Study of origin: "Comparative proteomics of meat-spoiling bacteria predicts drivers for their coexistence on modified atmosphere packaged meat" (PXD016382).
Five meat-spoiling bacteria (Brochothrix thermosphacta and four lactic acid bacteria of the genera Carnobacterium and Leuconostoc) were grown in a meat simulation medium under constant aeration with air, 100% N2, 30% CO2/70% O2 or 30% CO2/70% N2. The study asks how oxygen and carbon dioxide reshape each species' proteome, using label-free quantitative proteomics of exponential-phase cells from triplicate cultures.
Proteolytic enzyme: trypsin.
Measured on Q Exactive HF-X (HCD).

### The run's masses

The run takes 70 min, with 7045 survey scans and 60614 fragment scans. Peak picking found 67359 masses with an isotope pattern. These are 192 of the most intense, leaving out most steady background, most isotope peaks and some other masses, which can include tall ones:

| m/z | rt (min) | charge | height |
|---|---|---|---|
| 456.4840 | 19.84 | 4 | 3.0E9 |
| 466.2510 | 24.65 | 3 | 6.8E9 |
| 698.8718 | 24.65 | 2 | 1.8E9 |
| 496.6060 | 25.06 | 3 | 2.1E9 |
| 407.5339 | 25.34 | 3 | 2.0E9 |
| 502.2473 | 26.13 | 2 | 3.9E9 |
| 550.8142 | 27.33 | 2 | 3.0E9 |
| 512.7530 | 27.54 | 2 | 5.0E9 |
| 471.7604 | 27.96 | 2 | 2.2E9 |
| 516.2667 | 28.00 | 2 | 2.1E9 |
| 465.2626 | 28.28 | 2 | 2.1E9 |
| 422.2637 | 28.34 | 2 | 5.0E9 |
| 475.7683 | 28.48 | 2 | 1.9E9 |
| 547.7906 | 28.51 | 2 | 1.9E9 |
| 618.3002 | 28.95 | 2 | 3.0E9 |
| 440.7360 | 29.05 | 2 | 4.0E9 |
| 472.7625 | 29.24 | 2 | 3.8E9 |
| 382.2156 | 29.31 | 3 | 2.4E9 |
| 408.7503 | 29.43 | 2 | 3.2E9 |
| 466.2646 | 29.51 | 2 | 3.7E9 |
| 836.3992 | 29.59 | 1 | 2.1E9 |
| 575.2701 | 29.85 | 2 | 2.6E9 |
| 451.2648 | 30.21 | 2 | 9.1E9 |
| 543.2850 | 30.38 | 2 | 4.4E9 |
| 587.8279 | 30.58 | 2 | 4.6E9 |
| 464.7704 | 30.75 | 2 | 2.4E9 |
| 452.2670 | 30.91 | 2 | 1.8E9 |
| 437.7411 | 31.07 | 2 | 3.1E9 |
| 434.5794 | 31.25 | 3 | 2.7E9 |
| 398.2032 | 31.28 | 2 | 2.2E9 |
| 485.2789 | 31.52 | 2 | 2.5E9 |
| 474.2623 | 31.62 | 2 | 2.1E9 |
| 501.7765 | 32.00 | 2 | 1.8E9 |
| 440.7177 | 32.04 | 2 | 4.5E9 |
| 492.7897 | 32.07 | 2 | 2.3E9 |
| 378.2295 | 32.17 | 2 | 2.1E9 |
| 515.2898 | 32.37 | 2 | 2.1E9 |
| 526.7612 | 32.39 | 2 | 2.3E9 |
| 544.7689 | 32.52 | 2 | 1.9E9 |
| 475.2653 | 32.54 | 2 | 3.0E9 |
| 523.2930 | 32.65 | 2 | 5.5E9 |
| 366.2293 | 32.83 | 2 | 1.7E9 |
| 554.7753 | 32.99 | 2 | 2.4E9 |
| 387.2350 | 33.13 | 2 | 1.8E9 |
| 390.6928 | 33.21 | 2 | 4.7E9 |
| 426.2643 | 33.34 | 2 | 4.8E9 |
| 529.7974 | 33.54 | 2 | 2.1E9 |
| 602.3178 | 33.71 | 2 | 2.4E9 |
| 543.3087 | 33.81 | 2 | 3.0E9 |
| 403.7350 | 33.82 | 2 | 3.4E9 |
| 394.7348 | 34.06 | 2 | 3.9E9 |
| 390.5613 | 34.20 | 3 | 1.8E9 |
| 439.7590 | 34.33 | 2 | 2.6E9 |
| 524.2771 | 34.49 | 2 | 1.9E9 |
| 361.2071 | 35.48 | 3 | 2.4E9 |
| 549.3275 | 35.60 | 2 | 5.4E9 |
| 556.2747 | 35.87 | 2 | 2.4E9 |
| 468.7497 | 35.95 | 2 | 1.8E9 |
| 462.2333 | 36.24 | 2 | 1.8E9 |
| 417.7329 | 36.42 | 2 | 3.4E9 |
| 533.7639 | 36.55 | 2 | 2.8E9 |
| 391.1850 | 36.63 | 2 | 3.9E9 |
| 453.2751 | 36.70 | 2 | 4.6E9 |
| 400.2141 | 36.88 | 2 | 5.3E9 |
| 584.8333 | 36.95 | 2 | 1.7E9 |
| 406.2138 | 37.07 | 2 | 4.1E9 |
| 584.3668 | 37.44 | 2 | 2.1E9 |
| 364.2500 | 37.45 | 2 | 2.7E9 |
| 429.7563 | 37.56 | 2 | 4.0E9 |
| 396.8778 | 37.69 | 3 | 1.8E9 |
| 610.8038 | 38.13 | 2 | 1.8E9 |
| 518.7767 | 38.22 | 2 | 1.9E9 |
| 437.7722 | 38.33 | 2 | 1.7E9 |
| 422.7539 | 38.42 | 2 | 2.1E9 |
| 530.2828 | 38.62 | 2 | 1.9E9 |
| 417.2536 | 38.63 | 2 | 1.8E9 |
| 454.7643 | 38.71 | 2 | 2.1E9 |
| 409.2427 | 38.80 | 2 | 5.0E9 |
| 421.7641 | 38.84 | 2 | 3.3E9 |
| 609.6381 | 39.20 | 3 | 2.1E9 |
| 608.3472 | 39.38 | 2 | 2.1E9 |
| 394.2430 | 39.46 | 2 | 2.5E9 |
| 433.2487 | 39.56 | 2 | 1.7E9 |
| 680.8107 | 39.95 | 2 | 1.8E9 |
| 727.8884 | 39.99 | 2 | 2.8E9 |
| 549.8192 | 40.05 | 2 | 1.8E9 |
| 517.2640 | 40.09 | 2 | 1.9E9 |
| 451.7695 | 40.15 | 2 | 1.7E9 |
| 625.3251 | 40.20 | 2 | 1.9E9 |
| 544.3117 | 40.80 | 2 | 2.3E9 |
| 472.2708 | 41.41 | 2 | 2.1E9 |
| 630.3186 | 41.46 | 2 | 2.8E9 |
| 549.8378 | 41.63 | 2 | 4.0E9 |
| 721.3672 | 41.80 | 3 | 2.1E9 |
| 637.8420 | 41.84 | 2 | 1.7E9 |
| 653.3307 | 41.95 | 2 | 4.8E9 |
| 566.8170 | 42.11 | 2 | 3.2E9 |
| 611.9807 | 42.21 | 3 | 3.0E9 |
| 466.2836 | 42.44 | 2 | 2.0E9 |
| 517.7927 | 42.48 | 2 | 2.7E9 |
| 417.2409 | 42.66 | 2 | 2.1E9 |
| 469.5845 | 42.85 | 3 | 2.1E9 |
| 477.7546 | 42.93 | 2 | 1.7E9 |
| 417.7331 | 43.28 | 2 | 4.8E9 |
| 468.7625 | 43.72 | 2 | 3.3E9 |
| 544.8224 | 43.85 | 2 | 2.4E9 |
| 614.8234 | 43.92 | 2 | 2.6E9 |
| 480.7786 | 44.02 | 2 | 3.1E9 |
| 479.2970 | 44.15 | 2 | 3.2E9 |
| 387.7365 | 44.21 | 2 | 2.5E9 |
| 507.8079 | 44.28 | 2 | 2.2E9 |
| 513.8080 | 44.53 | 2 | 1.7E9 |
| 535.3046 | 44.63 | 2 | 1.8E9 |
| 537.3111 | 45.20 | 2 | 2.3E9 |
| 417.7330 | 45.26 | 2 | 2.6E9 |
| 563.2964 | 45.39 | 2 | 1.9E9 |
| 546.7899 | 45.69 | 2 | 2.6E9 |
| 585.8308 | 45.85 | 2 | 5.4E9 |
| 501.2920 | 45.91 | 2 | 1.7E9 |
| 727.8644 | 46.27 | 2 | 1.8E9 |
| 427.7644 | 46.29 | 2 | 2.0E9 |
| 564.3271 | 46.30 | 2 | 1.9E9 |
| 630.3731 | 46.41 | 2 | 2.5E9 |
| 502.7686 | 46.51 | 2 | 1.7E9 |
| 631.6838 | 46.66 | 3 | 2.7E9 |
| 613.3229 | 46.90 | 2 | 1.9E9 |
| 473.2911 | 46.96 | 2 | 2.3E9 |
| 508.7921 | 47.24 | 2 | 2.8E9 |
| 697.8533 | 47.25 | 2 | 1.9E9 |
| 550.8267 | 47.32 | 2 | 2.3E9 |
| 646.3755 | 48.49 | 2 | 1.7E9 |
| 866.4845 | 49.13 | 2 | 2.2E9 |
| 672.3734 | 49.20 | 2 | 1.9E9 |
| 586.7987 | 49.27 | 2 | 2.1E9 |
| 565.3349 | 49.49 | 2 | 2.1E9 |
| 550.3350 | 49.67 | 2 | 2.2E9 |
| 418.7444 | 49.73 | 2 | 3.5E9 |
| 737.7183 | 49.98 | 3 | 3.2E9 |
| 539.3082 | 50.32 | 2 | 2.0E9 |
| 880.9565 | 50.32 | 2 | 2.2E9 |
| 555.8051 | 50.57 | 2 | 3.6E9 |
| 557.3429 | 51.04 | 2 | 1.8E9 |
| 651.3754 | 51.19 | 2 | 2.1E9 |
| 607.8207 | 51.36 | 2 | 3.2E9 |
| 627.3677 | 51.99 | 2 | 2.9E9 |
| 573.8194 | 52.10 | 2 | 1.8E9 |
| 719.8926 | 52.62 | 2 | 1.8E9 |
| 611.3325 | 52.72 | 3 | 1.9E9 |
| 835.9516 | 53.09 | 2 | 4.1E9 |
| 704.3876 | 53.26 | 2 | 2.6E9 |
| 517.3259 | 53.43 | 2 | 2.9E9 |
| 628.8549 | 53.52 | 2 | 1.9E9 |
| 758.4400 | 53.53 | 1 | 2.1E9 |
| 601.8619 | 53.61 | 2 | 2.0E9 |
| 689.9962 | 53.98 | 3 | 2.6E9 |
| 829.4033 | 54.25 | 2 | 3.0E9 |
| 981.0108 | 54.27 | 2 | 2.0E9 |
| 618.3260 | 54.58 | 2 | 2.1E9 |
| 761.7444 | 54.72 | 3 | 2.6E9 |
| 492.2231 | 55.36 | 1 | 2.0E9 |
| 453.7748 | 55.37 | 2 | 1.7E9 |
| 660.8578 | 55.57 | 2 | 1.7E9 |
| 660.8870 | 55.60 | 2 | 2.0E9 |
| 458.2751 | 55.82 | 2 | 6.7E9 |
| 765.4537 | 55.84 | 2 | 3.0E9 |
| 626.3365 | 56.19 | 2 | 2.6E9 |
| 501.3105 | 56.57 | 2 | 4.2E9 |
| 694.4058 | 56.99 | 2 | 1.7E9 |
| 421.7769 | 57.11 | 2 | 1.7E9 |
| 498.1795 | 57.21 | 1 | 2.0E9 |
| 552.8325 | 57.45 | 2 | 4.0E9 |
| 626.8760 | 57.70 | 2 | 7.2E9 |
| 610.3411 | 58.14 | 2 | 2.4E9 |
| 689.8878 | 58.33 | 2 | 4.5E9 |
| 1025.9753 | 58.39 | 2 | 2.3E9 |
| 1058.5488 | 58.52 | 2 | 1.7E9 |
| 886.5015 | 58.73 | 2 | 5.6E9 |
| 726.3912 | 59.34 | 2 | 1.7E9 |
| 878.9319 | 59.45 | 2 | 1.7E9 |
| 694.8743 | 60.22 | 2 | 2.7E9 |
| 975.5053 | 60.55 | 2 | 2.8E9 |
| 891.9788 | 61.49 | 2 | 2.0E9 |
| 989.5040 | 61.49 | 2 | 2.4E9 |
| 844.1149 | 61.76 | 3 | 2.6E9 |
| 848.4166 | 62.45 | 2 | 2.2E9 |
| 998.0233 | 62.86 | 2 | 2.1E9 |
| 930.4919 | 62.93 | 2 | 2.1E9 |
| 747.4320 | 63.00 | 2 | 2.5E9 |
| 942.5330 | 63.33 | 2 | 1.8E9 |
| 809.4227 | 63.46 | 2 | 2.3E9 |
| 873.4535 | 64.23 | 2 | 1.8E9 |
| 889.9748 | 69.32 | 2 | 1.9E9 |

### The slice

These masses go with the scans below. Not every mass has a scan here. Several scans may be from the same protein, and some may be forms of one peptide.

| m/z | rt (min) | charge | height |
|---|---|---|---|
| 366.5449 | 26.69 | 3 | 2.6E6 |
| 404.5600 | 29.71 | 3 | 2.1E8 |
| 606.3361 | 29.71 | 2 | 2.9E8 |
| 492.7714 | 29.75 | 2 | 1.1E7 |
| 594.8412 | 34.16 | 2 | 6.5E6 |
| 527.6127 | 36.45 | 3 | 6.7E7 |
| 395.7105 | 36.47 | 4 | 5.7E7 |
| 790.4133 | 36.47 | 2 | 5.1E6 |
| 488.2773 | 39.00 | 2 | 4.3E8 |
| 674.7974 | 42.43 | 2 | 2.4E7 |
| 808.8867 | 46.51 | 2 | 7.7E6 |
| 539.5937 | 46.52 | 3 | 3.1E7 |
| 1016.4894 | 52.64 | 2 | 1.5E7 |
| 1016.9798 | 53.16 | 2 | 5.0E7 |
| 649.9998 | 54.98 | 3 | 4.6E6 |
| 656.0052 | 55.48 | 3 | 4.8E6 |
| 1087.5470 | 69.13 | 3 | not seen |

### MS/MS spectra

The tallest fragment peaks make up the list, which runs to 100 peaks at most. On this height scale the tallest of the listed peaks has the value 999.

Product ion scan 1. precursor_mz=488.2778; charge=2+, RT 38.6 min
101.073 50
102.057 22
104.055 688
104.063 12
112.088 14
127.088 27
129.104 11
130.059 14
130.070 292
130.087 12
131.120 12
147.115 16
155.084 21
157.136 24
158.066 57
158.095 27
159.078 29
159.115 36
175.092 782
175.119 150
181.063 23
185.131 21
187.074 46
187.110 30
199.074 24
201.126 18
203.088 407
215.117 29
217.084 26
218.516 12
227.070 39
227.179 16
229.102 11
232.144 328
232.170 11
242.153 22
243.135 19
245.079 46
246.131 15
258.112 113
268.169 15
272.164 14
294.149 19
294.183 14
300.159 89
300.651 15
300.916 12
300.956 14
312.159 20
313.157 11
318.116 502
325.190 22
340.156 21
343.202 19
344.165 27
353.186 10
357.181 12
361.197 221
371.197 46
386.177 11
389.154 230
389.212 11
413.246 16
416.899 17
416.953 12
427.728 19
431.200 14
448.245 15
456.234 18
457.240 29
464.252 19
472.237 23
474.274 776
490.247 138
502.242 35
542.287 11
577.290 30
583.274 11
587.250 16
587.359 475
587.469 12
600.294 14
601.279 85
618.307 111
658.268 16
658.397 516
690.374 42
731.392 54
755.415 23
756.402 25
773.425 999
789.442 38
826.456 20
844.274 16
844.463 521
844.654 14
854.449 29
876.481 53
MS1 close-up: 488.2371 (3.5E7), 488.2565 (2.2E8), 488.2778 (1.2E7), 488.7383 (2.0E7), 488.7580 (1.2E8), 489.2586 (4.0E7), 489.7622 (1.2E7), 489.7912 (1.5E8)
Best match: VSVLEEATK, 0.90
Source protein: Glutamine--fructose-6-phosphate aminotransferase [isomerizing] (C122C_1809, A0ABM9UYD8)
Matched peaks: 147.115 (y(1)); 448.245 (y(4)); 577.290 (y(5)); 690.374 (y(6)); 789.442 (y(7)); 876.481 (y(8)); 187.110 (b(2)); 129.104 (y(1)-H2O); 130.087 (y(1)-NH3); 268.169 (b(3)-H2O); 159.115 (a(2)); 102.057 (E immonium)
Likely interfering peptide: MADAIIEGR (2+, m/z 488.26): 175.119 (y(1)); 203.088 (b(2)); 232.144 (y(2)); 318.116 (b(3)); 389.154 (b(4)); 474.274 (y(4)); 502.242 (b(5)); 587.359 (y(5)); 658.397 (y(6)); 773.425 (y(7)); 844.463 (y(8))

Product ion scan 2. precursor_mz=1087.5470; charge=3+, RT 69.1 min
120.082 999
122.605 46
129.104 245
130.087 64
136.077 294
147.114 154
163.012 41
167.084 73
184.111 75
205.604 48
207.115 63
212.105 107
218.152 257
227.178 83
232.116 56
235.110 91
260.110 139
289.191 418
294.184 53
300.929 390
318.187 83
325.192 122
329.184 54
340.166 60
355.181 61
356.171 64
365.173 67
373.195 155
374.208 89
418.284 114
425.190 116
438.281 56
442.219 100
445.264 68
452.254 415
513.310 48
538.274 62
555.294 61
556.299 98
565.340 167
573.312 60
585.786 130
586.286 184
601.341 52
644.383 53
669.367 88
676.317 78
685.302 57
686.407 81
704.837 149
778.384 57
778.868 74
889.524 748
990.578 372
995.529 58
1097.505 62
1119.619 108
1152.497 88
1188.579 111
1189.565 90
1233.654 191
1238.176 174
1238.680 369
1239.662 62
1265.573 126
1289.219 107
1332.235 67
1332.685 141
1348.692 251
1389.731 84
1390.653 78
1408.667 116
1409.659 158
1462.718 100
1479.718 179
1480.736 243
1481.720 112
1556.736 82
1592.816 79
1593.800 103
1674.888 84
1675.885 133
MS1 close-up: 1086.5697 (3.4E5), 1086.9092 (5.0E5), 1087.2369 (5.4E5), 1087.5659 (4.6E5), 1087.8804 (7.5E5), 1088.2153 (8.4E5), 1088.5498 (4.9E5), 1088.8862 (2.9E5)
Best match: QMISLLDDNSAYGFLLMDNETPNLLYAAK, 0.99
Source protein: Glutamine--fructose-6-phosphate aminotransferase [isomerizing] (C122C_1809, A0ABM9UYD8)
Matched peaks: 147.114 (y(1)); 218.152 (y(2)); 289.191 (y(3)); 452.254 (y(4)); 565.340 (y(5)); 889.524 (y(8)); 445.264 (y(8)++); 990.578 (y(9)); 1119.619 (y(10)); 1233.654 (y(11)); 1348.692 (y(12)); 1479.718 (y(13)); 1592.816 (y(14)); 260.110 (b(2)); 373.195 (b(3)); 573.312 (b(5)); 686.407 (b(6)); 1188.579 (b(11)); 1408.667 (b(13)); 129.104 (y(1)-H2O); 130.087 (y(1)-NH3); 1462.718 (y(13)-NH3); 355.181 (b(3)-H2O); 356.171 (b(3)-NH3); 442.219 (b(4)-H2O); 555.294 (b(5)-H2O); 669.367 (b(6)-NH3); 1390.653 (b(13)-H2O); 232.116 (a(2)); 184.111 (int(PN-CO)); 207.115 (int(AY-CO)); 212.105 (int(PN)); 227.178 (int(LL)); 235.110 (int(AY)); 318.187 (int(GFL)); 325.192 (int(PNL)); 601.341 (int(PNLLY)); 120.082 (F immonium); 136.077 (Y immonium); 1409.659 (b(13) M+1)

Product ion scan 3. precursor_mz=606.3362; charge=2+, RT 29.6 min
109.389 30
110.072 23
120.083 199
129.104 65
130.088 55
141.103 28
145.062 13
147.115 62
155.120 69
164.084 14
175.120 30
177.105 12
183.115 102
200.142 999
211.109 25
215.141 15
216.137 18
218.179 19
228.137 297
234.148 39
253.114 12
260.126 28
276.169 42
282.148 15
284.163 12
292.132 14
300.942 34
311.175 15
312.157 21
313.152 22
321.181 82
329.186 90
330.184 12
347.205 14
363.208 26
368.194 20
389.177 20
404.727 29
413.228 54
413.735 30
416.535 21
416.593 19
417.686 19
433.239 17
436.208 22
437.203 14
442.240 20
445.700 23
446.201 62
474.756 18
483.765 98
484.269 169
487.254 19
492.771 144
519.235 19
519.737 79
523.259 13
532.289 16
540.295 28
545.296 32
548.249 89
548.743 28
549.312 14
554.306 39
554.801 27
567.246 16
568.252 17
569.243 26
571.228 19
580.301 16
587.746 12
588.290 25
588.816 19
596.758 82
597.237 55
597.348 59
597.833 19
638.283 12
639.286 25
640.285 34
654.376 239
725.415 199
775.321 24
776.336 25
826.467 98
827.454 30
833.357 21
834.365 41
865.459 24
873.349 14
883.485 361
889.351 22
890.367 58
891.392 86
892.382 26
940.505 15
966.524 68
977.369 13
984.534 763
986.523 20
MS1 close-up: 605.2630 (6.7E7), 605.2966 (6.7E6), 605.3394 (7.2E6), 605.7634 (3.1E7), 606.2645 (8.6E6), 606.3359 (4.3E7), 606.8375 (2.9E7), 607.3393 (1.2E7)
Best match: NITGTAGIAHTR, 0.99
Source protein: Glutamine--fructose-6-phosphate aminotransferase [isomerizing] (C122C_1809, A0ABM9UYD8)
Matched peaks: 175.120 (y(1)); 276.169 (y(2)); 413.228 (y(3)); 484.269 (y(4)); 597.348 (y(5)); 654.376 (y(6)); 725.415 (y(7)); 363.208 (y(7)++); 826.467 (y(8)); 413.735 (y(8)++); 883.485 (y(9)); 442.240 (y(9)++); 984.534 (y(10)); 492.771 (y(10)++); 549.312 (y(11)++); 228.137 (b(2)); 329.186 (b(3)); 487.254 (b(5)); 404.727 (y(8)-H2O++); 433.239 (y(9)-H2O++); 966.524 (y(10)-H2O); 483.765 (y(10)-H2O++); 211.109 (b(2)-NH3); 311.175 (b(3)-H2O); 312.157 (b(3)-NH3); 368.194 (b(4)-H2O); 200.142 (a(2)); 215.141 (int(IT)); 260.126 (int(TGT)); 110.072 (H immonium)

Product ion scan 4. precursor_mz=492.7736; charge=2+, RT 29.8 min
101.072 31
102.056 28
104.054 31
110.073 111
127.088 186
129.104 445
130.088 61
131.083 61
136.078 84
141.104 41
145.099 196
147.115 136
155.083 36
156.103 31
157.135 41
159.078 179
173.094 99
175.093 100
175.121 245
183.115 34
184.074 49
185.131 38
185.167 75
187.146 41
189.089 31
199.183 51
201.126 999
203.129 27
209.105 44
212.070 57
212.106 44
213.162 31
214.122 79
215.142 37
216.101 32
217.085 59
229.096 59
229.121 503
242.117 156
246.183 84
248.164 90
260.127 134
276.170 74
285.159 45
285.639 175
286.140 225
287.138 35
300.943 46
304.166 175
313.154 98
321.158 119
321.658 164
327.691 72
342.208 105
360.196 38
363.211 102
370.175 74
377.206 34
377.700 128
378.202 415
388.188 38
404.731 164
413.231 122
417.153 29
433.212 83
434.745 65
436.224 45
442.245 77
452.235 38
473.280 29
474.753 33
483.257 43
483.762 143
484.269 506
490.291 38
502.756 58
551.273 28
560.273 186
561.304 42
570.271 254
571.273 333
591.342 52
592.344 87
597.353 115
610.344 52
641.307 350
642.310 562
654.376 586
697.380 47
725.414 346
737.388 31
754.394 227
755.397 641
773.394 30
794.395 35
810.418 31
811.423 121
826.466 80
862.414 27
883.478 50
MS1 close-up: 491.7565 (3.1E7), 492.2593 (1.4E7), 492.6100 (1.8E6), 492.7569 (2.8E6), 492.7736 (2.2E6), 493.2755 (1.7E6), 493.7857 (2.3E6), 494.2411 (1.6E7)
Compared with scan 3, this peptide measures about 227.13 Da lighter. Recurring here: scan 3's y(4), y(5), y(6), y(7), y(7)++, y(8), y(9) and y(9)++. Shifted by that mass: that scan's b(5) to 260.127 (b(3) here).
Best match: TGTAGIAHTR, 0.99
Source protein: Glutamine--fructose-6-phosphate aminotransferase [isomerizing] (C122C_1809, A0ABM9UYD8)
Matched peaks: 175.121 (y(1)); 276.170 (y(2)); 413.231 (y(3)); 484.269 (y(4)); 597.353 (y(5)); 654.376 (y(6)); 327.691 (y(6)++); 725.414 (y(7)); 363.211 (y(7)++); 826.466 (y(8)); 883.478 (y(9)); 442.245 (y(9)++); 159.078 (b(2)); 260.127 (b(3)); 388.188 (b(5)); 810.418 (b(9)); 404.731 (y(8)-H2O++); 242.117 (b(3)-H2O); 313.154 (b(4)-H2O); 370.175 (b(5)-H2O); 131.083 (a(2)); 483.762 (prec-H2O++); 287.138 (int(GTAG)); 110.073 (H immonium)

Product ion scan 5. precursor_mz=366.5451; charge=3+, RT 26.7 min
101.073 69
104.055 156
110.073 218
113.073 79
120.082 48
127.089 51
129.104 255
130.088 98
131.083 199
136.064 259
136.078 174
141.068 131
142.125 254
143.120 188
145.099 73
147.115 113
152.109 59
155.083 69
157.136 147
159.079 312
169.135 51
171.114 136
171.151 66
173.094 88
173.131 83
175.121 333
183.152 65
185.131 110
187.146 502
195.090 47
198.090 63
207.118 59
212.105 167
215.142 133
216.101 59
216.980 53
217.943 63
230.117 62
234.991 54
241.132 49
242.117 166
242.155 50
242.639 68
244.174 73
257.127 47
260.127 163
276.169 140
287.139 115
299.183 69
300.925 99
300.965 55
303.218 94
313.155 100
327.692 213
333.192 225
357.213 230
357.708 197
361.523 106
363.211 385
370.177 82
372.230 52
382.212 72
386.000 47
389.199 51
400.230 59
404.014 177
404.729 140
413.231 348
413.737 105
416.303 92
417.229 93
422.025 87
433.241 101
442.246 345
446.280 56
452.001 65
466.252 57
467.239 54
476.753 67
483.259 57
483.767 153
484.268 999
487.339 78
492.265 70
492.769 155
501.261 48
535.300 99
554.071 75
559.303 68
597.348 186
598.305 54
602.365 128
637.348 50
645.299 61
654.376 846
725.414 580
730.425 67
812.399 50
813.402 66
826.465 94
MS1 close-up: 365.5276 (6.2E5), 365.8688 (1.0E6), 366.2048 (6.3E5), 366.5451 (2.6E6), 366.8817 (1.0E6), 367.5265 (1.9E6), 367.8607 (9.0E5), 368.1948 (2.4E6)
Against scan 4, this peptide measures about 113.08 Da heavier. Shared peaks include that scan's y(4), y(5), y(6), y(6)++, y(7), y(7)++, y(8) and y(9)++.
Best match: ITGTAGIAHTR, 0.99
Source protein: Glutamine--fructose-6-phosphate aminotransferase [isomerizing] (C122C_1809, A0ABM9UYD8)
Matched peaks: 175.121 (y(1)); 276.169 (y(2)); 413.231 (y(3)); 207.118 (y(3)++); 484.268 (y(4)); 242.639 (y(4)++); 597.348 (y(5)); 299.183 (y(5)++); 654.376 (y(6)); 327.692 (y(6)++); 725.414 (y(7)); 363.211 (y(7)++); 826.465 (y(8)); 413.737 (y(8)++); 442.246 (y(9)++); 492.769 (y(10)++); 215.142 (b(2)); 466.252 (y(4)-H2O); 467.239 (y(4)-NH3); 637.348 (y(6)-NH3); 404.729 (y(8)-H2O++); 433.241 (y(9)-H2O++); 483.767 (y(10)-H2O++); 483.259 (b(6)-H2O); 187.146 (a(2)); 131.083 (int(TG-CO)); 141.068 (int(TG-H2O)); 143.120 (int(GI-CO)); 145.099 (int(TA-CO)); 155.083 (int(TA-H2O)); 157.136 (int(IA-CO)); 159.079 (int(TG)); 171.114 (int(GI)); 173.094 (int(TA)); 185.131 (int(IA)); 212.105 (int(GTA-H2O)); 230.117 (int(GTA)); 242.117 (int(TGT-H2O)); 242.155 (int(AGI)); 260.127 (int(TGT)); 287.139 (int(GTAG)); 110.073 (H immonium)

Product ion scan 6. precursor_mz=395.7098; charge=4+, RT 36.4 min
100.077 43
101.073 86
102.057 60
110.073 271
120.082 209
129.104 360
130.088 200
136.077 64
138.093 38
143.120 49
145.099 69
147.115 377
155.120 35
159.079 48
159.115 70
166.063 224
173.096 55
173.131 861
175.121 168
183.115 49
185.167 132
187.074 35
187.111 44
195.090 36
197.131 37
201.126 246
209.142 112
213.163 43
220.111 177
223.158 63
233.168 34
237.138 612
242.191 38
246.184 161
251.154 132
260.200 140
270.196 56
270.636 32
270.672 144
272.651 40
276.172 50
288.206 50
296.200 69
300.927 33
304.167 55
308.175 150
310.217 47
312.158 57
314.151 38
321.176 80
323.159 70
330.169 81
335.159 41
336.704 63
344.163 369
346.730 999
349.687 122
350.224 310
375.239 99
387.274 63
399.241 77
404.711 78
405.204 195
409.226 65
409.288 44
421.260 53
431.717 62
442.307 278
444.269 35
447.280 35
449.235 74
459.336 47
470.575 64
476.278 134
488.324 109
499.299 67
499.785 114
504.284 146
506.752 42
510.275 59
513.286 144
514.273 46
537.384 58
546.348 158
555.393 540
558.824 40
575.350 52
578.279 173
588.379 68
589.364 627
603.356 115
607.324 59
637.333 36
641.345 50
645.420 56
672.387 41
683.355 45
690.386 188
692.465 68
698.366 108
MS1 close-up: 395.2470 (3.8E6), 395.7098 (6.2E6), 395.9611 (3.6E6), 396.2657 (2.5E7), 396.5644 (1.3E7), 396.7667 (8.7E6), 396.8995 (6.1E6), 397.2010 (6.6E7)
Best match: AVHLFDAQGHEVTR, 0.99
Source protein: Glutamine--fructose-6-phosphate aminotransferase [isomerizing] (C122C_1809, A0ABM9UYD8)
Matched peaks: 175.121 (y(1)); 276.172 (y(2)); 375.239 (y(3)); 504.284 (y(4)); 641.345 (y(5)); 321.176 (y(5)++); 698.366 (y(6)); 349.687 (y(6)++); 449.235 (y(8)++); 506.752 (y(9)++); 470.575 (y(12)+++); 308.175 (b(3)); 421.260 (b(4)); 683.355 (b(6)); 404.711 (y(7)-H2O++); 405.204 (y(7)-NH3++); 143.120 (a(2)); 101.073 (Q immonium); 102.057 (E immonium); 110.073 (H immonium); 120.082 (F immonium)
Likely interfering peptide: VHLPVVK (2+, m/z 396.27): 147.115 (y(1)); 237.138 (b(2)); 246.184 (y(2)); 350.224 (b(3)); 442.307 (y(4)); 447.280 (b(4)); 546.348 (b(5)); 555.393 (y(5)); 645.420 (b(6))

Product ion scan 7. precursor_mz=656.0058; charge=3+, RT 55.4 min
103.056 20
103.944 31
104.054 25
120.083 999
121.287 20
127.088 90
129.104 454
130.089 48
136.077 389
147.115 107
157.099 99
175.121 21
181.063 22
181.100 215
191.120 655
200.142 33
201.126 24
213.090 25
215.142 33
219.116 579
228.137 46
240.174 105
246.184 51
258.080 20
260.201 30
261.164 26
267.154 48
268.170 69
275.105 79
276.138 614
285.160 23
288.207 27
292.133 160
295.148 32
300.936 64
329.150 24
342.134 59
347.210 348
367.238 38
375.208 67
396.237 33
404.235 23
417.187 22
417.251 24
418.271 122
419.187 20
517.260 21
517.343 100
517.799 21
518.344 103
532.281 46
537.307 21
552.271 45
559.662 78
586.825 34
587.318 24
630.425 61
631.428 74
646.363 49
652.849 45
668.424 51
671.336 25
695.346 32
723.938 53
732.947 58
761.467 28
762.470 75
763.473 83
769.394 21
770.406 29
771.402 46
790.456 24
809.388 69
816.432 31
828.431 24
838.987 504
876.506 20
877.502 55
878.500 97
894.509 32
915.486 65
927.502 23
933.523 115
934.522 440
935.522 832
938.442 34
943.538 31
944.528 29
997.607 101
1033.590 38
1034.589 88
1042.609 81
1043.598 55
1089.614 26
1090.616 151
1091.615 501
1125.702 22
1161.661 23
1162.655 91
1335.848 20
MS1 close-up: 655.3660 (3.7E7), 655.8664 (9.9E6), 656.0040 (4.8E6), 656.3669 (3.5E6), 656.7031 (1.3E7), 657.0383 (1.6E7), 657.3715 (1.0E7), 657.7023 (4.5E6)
Best match: FFLVHN(deam)GVIENYDELR, 0.40; else something unlisted, 0.60
Source protein: Glutamine--fructose-6-phosphate aminotransferase [isomerizing] (C122C_1809, A0ABM9UYD8), if the peptide is right
Matched peaks: 175.121 (y(1)); 288.207 (y(2)); 417.251 (y(3)); 532.281 (y(4)); 695.346 (y(5)); 809.388 (y(6)); 295.148 (b(2)); 915.486 (b(8)); 517.260 (y(8)-H2O++); 267.154 (a(2)); 120.083 (F immonium); 136.077 (Y immonium)

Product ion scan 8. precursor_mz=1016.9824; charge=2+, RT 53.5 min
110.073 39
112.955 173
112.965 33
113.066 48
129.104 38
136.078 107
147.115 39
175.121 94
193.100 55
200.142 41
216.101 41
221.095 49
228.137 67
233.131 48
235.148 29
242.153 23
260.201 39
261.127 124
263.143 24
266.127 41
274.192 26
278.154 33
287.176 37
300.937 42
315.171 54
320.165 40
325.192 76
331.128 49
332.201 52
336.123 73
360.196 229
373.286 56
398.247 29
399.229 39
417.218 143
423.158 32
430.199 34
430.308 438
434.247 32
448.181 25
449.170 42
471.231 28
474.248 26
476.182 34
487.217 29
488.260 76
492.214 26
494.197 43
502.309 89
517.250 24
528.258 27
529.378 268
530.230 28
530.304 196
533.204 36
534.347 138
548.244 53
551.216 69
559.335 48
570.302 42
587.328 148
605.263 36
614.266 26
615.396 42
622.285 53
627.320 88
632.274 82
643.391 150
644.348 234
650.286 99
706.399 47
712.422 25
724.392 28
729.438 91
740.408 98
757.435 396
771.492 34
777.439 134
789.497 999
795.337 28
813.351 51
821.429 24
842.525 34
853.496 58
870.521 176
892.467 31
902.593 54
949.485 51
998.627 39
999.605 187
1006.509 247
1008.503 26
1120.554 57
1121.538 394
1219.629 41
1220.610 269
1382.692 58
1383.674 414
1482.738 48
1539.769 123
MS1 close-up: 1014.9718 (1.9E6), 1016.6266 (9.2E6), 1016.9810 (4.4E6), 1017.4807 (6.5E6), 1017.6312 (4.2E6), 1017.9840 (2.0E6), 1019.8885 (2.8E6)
Best match: GYDSAGVYVN(deam)GGDAGDFLVR, 0.99
Source protein: Glutamine--fructose-6-phosphate aminotransferase [isomerizing] (C122C_1809, A0ABM9UYD8)
Matched peaks: 175.121 (y(1)); 274.192 (y(2)); 534.347 (y(4)); 706.399 (y(6)); 777.439 (y(7)); 892.467 (y(8)); 949.485 (y(9)); 1006.509 (y(10)); 1121.538 (y(11)); 1220.610 (y(12)); 1383.674 (y(13)); 1482.738 (y(14)); 1539.769 (y(15)); 221.095 (b(2)); 336.123 (b(3)); 423.158 (b(4)); 494.197 (b(5)); 551.216 (b(6)); 650.286 (b(7)); 813.351 (b(8)); 476.182 (b(5)-H2O); 533.204 (b(6)-H2O); 632.274 (b(7)-H2O); 795.337 (b(8)-H2O); 193.100 (a(2)); 216.101 (int(SAG)); 228.137 (int(AGV)); 315.171 (int(SAGV)); 320.165 (int(GVY)); 331.128 (int(DSAG)); 136.078 (Y immonium)

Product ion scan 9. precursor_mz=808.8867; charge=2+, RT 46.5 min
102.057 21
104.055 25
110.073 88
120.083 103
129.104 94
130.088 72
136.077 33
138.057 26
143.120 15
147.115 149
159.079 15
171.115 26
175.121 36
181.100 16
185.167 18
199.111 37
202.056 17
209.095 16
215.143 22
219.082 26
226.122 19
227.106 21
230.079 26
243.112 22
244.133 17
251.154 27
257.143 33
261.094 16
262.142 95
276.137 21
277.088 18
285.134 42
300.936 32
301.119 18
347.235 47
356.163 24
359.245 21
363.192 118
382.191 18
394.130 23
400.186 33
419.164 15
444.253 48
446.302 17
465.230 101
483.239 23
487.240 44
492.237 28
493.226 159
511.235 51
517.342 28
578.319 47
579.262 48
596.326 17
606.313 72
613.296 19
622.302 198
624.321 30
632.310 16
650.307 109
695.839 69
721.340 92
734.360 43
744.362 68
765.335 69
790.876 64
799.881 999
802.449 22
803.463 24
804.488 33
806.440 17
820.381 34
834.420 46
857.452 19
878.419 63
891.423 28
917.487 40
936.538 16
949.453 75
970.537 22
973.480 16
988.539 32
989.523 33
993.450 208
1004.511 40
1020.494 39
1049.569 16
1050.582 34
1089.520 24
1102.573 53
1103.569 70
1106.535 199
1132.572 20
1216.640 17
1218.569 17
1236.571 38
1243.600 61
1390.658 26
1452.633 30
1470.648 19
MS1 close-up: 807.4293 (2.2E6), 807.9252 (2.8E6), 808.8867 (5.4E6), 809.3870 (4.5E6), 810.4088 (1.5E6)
Best match: EPFHLDIDASETDK, 0.99
Source protein: Glutamine--fructose-6-phosphate aminotransferase [isomerizing] (C122C_1809, A0ABM9UYD8)
Matched peaks: 147.115 (y(1)); 262.142 (y(2)); 363.192 (y(3)); 492.237 (y(4)); 650.307 (y(6)); 765.335 (y(7)); 878.419 (y(8)); 993.450 (y(9)); 1106.535 (y(10)); 1243.600 (y(11)); 622.302 (y(11)++); 1390.658 (y(12)); 695.839 (y(12)++); 744.362 (y(13)++); 227.106 (b(2)); 511.235 (b(4)); 624.321 (b(5)); 1470.648 (b(13)); 129.104 (y(1)-H2O); 130.088 (y(1)-NH3); 244.133 (y(2)-H2O); 613.296 (y(11)-H2O++); 209.095 (b(2)-H2O); 356.163 (b(3)-H2O); 493.226 (b(4)-H2O); 606.313 (b(5)-H2O); 721.340 (b(6)-H2O); 834.420 (b(7)-H2O); 949.453 (b(8)-H2O); 1020.494 (b(9)-H2O); 1236.571 (b(11)-H2O); 1452.633 (b(13)-H2O); 102.057 (a(1)); 199.111 (a(2)); 483.239 (a(4)); 596.326 (a(5)); 799.881 (prec-H2O++); 159.079 (int(AS)); 251.154 (int(HL)); 382.191 (int(PFH)); 110.073 (H immonium); 120.083 (F immonium)

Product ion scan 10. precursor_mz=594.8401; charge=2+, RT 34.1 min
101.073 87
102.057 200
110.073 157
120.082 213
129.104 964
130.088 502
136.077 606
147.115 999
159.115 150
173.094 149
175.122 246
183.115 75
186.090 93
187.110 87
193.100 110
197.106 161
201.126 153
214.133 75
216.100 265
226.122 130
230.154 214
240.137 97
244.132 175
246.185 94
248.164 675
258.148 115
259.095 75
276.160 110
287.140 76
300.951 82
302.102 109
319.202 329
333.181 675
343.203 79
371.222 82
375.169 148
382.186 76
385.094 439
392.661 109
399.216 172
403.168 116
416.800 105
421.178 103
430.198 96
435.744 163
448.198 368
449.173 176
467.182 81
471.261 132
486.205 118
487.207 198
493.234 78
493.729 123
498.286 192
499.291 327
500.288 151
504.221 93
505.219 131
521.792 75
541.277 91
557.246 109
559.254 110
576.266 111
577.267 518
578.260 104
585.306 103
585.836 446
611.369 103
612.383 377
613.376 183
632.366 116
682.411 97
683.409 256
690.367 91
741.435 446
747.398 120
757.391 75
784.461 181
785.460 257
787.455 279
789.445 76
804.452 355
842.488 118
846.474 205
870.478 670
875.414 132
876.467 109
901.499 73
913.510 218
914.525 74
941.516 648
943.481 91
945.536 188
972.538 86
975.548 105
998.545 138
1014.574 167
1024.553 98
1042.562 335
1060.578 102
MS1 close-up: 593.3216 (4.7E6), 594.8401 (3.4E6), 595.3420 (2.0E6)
Compared with scan 1, this peptide measures about 213.12 Da heavier. Shared peaks include that scan's y(1), y(6), y(7) and y(8).
Best match: GRVSVLEEATK, 0.99
Source protein: Glutamine--fructose-6-phosphate aminotransferase [isomerizing] (C122C_1809, A0ABM9UYD8)
Matched peaks: 147.115 (y(1)); 248.164 (y(2)); 319.202 (y(3)); 690.367 (y(6)); 789.445 (y(7)); 876.467 (y(8)); 975.548 (y(9)); 214.133 (b(2)); 612.383 (b(6)); 741.435 (b(7)); 371.222 (b(7)++); 870.478 (b(8)); 435.744 (b(8)++); 941.516 (b(9)); 471.261 (b(9)++); 1042.562 (b(10)); 521.792 (b(10)++); 129.104 (y(1)-H2O); 130.088 (y(1)-NH3); 230.154 (y(2)-H2O); 197.106 (b(2)-NH3); 1024.553 (b(10)-H2O); 842.488 (a(8)); 1014.574 (a(10)); 585.836 (prec-H2O++); 102.057 (E immonium)

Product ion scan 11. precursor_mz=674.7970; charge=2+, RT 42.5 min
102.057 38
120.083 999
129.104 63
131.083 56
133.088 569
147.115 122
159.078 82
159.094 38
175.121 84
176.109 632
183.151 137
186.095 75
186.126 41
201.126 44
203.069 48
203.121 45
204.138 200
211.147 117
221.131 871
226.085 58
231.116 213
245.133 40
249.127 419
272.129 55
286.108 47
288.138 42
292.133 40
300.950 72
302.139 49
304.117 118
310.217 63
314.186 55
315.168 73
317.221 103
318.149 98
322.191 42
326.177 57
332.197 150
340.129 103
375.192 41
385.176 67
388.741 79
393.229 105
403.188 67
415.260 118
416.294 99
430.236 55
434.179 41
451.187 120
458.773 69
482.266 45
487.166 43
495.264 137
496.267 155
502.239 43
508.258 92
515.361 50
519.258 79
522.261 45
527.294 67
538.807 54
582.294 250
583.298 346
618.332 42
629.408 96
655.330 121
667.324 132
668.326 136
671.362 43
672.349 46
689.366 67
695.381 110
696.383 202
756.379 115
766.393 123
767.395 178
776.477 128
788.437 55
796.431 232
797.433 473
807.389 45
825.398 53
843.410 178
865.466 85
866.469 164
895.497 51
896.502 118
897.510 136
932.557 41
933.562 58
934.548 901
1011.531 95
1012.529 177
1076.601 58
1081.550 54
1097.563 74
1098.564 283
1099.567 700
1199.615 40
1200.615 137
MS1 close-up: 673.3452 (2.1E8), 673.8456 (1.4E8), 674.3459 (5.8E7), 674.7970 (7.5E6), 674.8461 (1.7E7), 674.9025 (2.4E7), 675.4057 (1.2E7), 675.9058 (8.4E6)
Best match: ENNM(ox)STFDAFR selected as M+1, 0.90
Source protein: Glutamine--fructose-6-phosphate aminotransferase [isomerizing] (C122C_1809, A0ABM9UYD8)
Matched peaks: 175.121 (y(1)); 322.191 (y(2)); 393.229 (y(3)); 508.258 (y(4)); 655.330 (y(5)); 756.379 (y(6)); 843.410 (y(7)); 825.398 (y(7)-H2O); 226.085 (b(2)-H2O); 340.129 (b(3)-H2O); 487.166 (b(4)-H2O); 102.057 (a(1)); 120.083 (F immonium)

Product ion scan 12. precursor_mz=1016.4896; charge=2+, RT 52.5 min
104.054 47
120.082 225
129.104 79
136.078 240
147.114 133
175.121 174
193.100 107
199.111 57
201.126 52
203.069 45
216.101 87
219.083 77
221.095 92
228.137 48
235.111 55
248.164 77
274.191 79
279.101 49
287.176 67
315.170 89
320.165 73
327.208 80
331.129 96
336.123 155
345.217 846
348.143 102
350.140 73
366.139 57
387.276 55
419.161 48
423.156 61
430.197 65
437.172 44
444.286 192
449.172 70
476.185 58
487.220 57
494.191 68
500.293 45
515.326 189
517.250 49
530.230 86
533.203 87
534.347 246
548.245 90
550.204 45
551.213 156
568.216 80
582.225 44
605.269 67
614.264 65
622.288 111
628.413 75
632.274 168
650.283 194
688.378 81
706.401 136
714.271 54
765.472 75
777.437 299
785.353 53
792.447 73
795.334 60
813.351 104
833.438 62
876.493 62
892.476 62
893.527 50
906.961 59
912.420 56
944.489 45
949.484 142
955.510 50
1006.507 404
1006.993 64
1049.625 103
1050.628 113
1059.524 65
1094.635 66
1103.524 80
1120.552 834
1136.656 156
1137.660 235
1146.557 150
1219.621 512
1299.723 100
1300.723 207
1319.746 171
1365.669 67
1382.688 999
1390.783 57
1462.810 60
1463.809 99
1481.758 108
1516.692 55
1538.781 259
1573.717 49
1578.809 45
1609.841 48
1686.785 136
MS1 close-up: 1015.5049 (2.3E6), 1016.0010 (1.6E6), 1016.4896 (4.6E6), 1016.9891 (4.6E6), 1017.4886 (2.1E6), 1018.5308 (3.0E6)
Compared with scan 8, the neutral mass is about 0.99 Da lighter. Shared peaks include scan 8's b(8), y(1), y(2), y(4), y(6), y(7), y(9) and y(10). Shifted by that mass: that scan's y(11) to 1120.552, y(12) to 1219.621, y(13) to 1382.688, y(14) to 1481.758, y(15) to 1538.781.
Best match: GYDSAGVYVNGGDAGDFLVR, 0.99
Source protein: Glutamine--fructose-6-phosphate aminotransferase [isomerizing] (C122C_1809, A0ABM9UYD8)
Matched peaks: 175.121 (y(1)); 274.191 (y(2)); 387.276 (y(3)); 534.347 (y(4)); 706.401 (y(6)); 777.437 (y(7)); 949.484 (y(9)); 1006.507 (y(10)); 1120.552 (y(11)); 1219.621 (y(12)); 1382.688 (y(13)); 1481.758 (y(14)); 1538.781 (y(15)); 221.095 (b(2)); 336.123 (b(3)); 423.156 (b(4)); 494.191 (b(5)); 551.213 (b(6)); 650.283 (b(7)); 813.351 (b(8)); 912.420 (b(9)); 1103.524 (y(11)-NH3); 1365.669 (y(13)-NH3); 476.185 (b(5)-H2O); 533.203 (b(6)-H2O); 632.274 (b(7)-H2O); 795.334 (b(8)-H2O); 193.100 (a(2)); 622.288 (a(7)); 785.353 (a(8)); 203.069 (int(DS)); 216.101 (int(SAG)); 228.137 (int(AGV)); 279.101 (int(YD)); 315.170 (int(SAGV)); 320.165 (int(GVY)); 331.129 (int(DSAG)); 437.172 (int(YDSA)); 120.082 (F immonium); 136.078 (Y immonium)
Likely interfering peptide: MSFSDYYSGVQHIGIPTK (2+, m/z 1015.50): 147.114 (y(1)); 219.083 (b(2)); 248.164 (y(2)); 345.217 (y(3)); 515.326 (y(5)); 568.216 (b(5)); 628.413 (y(6)); 765.472 (y(7)); 893.527 (y(8)); 1049.625 (y(10)); 1136.656 (y(11)); 1299.723 (y(12))

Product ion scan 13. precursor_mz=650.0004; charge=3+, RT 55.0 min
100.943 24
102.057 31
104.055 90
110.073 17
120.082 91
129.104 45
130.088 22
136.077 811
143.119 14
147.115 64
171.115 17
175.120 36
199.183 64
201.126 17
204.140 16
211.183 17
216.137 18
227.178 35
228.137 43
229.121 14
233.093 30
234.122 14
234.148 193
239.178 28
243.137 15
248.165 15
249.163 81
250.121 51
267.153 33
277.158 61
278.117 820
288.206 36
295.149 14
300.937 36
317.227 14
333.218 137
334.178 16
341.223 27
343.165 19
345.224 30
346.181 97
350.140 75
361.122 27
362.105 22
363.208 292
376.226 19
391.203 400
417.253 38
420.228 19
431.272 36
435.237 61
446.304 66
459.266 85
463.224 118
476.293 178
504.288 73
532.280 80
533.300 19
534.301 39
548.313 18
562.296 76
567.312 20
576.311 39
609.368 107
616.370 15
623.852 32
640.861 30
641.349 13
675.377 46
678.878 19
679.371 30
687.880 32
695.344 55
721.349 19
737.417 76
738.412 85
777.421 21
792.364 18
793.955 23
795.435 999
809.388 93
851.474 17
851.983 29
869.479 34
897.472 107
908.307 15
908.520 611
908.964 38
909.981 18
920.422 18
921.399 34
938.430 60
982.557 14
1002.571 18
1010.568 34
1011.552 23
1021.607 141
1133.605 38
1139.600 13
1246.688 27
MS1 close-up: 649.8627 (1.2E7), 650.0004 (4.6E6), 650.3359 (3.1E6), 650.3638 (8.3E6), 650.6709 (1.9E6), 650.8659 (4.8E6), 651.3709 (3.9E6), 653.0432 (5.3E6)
Best match: FFLVHN(-nh3)GVIENYDELR, 0.60; else something unlisted, 0.40
Source protein: Glutamine--fructose-6-phosphate aminotransferase [isomerizing] (C122C_1809, A0ABM9UYD8), if the peptide is right
Matched peaks: 175.120 (y(1)); 288.206 (y(2)); 417.253 (y(3)); 532.280 (y(4)); 695.344 (y(5)); 809.388 (y(6)); 938.430 (y(7)); 721.349 (y(12)++); 295.149 (b(2)); 897.472 (b(8)); 1010.568 (b(9)); 1139.600 (b(10)); 792.364 (y(6)-NH3); 920.422 (y(7)-H2O); 921.399 (y(7)-NH3); 267.153 (a(2)); 869.479 (a(8)); 982.557 (a(9)); 102.057 (E immonium); 110.073 (H immonium); 120.082 (F immonium); 136.077 (Y immonium)

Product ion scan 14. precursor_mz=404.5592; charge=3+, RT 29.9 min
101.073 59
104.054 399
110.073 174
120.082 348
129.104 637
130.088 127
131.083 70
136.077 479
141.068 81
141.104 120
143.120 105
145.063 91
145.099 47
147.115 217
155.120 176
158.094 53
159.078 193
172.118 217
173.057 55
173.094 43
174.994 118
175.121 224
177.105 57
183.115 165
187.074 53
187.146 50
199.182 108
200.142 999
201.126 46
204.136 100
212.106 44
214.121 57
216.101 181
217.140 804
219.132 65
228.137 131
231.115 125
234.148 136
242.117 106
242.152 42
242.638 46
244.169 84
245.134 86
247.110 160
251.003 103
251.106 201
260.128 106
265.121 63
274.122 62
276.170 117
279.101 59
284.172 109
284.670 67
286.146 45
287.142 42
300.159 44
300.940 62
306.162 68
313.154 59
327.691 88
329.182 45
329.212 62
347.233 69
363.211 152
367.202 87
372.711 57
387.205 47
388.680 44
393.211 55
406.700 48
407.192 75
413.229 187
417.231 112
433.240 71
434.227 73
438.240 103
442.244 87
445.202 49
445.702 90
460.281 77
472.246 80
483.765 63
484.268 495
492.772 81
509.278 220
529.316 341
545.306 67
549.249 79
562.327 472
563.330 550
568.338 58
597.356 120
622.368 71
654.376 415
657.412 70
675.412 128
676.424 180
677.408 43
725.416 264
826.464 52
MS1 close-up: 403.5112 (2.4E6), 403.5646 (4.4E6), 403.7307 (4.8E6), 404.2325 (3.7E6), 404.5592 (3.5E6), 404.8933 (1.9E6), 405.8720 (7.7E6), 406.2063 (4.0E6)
Same neutral mass as scan 3, in a different charge state and at about the same time. Shared peaks include that scan's y(4), y(5), y(6), y(7), y(7)++, y(8), y(9)++ and y(10)++.
Best match: NITGTAGIAHTR, 0.99
Source protein: Glutamine--fructose-6-phosphate aminotransferase [isomerizing] (C122C_1809, A0ABM9UYD8)
Matched peaks: 175.121 (y(1)); 276.170 (y(2)); 413.229 (y(3)); 484.268 (y(4)); 242.638 (y(4)++); 597.356 (y(5)); 654.376 (y(6)); 327.691 (y(6)++); 725.416 (y(7)); 363.211 (y(7)++); 826.464 (y(8)); 442.244 (y(9)++); 492.772 (y(10)++); 228.137 (b(2)); 158.094 (y(1)-NH3); 433.240 (y(9)-H2O++); 483.765 (y(10)-H2O++); 200.142 (a(2)); 242.117 (int(TGT-H2O)); 242.152 (int(AGI)); 260.128 (int(TGT)); 110.073 (H immonium)

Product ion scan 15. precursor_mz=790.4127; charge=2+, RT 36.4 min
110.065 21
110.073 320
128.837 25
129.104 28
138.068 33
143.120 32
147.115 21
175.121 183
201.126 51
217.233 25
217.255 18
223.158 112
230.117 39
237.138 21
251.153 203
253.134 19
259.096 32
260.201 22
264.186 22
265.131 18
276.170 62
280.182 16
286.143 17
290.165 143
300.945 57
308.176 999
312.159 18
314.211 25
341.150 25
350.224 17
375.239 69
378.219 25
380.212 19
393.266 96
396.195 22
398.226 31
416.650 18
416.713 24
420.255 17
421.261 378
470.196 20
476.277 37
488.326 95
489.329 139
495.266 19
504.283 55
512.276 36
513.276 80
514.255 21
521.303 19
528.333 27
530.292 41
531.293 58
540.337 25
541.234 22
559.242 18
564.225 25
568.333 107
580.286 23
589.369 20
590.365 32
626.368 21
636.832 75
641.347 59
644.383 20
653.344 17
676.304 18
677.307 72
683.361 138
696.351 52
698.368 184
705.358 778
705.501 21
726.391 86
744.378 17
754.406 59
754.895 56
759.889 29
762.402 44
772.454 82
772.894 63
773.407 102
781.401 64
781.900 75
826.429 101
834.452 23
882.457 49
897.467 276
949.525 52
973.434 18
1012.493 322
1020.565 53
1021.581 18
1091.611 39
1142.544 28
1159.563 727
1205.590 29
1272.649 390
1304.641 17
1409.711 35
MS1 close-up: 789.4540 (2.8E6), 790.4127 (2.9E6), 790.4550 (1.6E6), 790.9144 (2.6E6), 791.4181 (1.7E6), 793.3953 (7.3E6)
The same neutral mass as scan 6, at another charge and at about the same time. Recurring here: that scan's b(4), b(6), y(1), y(2), y(3), y(4), y(5) and y(6).
Best match: AVHLFDAQGHEVTR, 0.99
Source protein: Glutamine--fructose-6-phosphate aminotransferase [isomerizing] (C122C_1809, A0ABM9UYD8)
Matched peaks: 175.121 (y(1)); 276.170 (y(2)); 375.239 (y(3)); 504.283 (y(4)); 641.347 (y(5)); 698.368 (y(6)); 826.429 (y(7)); 897.467 (y(8)); 1012.493 (y(9)); 1159.563 (y(10)); 580.286 (y(10)++); 1272.649 (y(11)); 636.832 (y(11)++); 1409.711 (y(12)); 705.358 (y(12)++); 754.895 (y(13)++); 308.176 (b(3)); 421.261 (b(4)); 568.333 (b(5)); 683.361 (b(6)); 754.406 (b(7)); 882.457 (b(8)); 1205.590 (b(11)); 1142.544 (y(10)-NH3); 696.351 (y(12)-H2O++); 290.165 (b(3)-H2O); 143.120 (a(2)); 280.182 (a(3)); 393.266 (a(4)); 540.337 (a(5)); 781.401 (prec-H2O++); 781.900 (prec-NH3++); 201.126 (int(VT)); 223.158 (int(HL-CO)); 237.138 (int(VH)); 251.153 (int(HL)); 350.224 (int(VHL)); 398.226 (int(HLF)); 110.073 (H immonium)

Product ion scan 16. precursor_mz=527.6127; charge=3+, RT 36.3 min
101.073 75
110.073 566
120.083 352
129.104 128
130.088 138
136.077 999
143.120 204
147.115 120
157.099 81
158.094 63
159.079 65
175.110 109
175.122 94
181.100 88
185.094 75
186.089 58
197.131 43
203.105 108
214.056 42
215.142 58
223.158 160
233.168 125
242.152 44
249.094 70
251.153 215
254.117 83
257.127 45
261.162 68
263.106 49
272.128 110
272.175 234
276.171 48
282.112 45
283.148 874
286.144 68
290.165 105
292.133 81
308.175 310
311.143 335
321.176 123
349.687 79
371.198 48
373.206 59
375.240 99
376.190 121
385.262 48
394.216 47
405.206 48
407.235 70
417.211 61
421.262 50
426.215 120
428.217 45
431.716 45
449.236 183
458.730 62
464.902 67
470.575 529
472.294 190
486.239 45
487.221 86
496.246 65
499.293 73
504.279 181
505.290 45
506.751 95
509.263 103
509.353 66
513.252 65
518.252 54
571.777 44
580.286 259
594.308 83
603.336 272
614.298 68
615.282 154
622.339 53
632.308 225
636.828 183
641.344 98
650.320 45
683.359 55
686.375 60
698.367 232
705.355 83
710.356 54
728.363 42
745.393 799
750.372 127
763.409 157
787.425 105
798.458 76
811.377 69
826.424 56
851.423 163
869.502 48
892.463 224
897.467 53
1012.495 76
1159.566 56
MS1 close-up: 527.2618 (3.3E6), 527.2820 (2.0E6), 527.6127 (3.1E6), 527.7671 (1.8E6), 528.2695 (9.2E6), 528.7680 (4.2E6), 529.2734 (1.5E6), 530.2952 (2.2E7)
Best match: AVHLFDAQGHEVTR selected as M+1, 0.99
Source protein: Glutamine--fructose-6-phosphate aminotransferase [isomerizing] (C122C_1809, A0ABM9UYD8)
Matched peaks: 175.122 (y(1)); 276.171 (y(2)); 375.240 (y(3)); 504.279 (y(4)); 641.344 (y(5)); 321.176 (y(5)++); 698.367 (y(6)); 349.687 (y(6)++); 826.424 (y(7)); 897.467 (y(8)); 449.236 (y(8)++); 1012.495 (y(9)); 506.751 (y(9)++); 1159.566 (y(10)); 580.286 (y(10)++); 636.828 (y(11)++); 705.355 (y(12)++); 470.575 (y(12)+++); 308.175 (b(3)); 421.262 (b(4)); 683.359 (b(6)); 158.094 (y(1)-NH3); 405.206 (y(7)-NH3++); 571.777 (y(10)-NH3++); 290.165 (b(3)-H2O); 143.120 (a(2)); 257.127 (int(AQG)); 376.190 (int(LFD)); 513.252 (int(HLFD)); 101.073 (Q immonium); 110.073 (H immonium); 120.083 (F immonium)

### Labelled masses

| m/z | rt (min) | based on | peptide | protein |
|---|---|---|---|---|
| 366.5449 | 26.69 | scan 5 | ITGTAGIAHTR | Glutamine--fructose-6-phosphate aminotransferase [isomerizing] (A0ABM9UYD8) |
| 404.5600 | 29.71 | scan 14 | NITGTAGIAHTR | Glutamine--fructose-6-phosphate aminotransferase [isomerizing] (A0ABM9UYD8) |
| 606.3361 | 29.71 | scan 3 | NITGTAGIAHTR | Glutamine--fructose-6-phosphate aminotransferase [isomerizing] (A0ABM9UYD8) |
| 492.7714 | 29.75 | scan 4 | TGTAGIAHTR | Glutamine--fructose-6-phosphate aminotransferase [isomerizing] (A0ABM9UYD8) |
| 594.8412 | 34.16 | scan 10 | GRVSVLEEATK | Glutamine--fructose-6-phosphate aminotransferase [isomerizing] (A0ABM9UYD8) |
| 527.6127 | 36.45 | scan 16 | AVHLFDAQGHEVTR selected as M+1 | Glutamine--fructose-6-phosphate aminotransferase [isomerizing] (A0ABM9UYD8) |
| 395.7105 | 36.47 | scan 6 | AVHLFDAQGHEVTR | Glutamine--fructose-6-phosphate aminotransferase [isomerizing] (A0ABM9UYD8) |
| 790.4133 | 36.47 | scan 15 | AVHLFDAQGHEVTR | Glutamine--fructose-6-phosphate aminotransferase [isomerizing] (A0ABM9UYD8) |
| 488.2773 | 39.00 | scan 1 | VSVLEEATK | Glutamine--fructose-6-phosphate aminotransferase [isomerizing] (A0ABM9UYD8) |
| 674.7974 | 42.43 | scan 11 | ENNM(ox)STFDAFR selected as M+1 | Glutamine--fructose-6-phosphate aminotransferase [isomerizing] (A0ABM9UYD8) |
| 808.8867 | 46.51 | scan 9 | EPFHLDIDASETDK | Glutamine--fructose-6-phosphate aminotransferase [isomerizing] (A0ABM9UYD8) |
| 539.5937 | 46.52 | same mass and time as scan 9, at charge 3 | EPFHLDIDASETDK | Glutamine--fructose-6-phosphate aminotransferase [isomerizing] (A0ABM9UYD8) |
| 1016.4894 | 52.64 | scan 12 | GYDSAGVYVNGGDAGDFLVR | Glutamine--fructose-6-phosphate aminotransferase [isomerizing] (A0ABM9UYD8) |
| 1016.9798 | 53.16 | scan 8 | GYDSAGVYVN(deam)GGDAGDFLVR | Glutamine--fructose-6-phosphate aminotransferase [isomerizing] (A0ABM9UYD8) |
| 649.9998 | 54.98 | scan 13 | FFLVHN(-nh3)GVIENYDELR (uncertain) | Glutamine--fructose-6-phosphate aminotransferase [isomerizing] (A0ABM9UYD8), if the peptide is right |
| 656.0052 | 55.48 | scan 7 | FFLVHN(deam)GVIENYDELR (only a guess) | Glutamine--fructose-6-phosphate aminotransferase [isomerizing] (A0ABM9UYD8), if the peptide is right |
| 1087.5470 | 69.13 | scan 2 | QMISLLDDNSAYGFLLMDNETPNLLYAAK | Glutamine--fructose-6-phosphate aminotransferase [isomerizing] (A0ABM9UYD8) |

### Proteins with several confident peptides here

- Scans 1, 2, 3, 4, 5, 6, 8, 9, 10, 11, 12, 14, 15 and 16: 10 peptides of Glutamine--fructose-6-phosphate aminotransferase [isomerizing] (C122C_1809, A0ABM9UYD8). These scans cover residues 28-47, 50-60, 63-74, 139-178 and 223-250 of its 601 residues. Scans 7 and 13 may belong here too.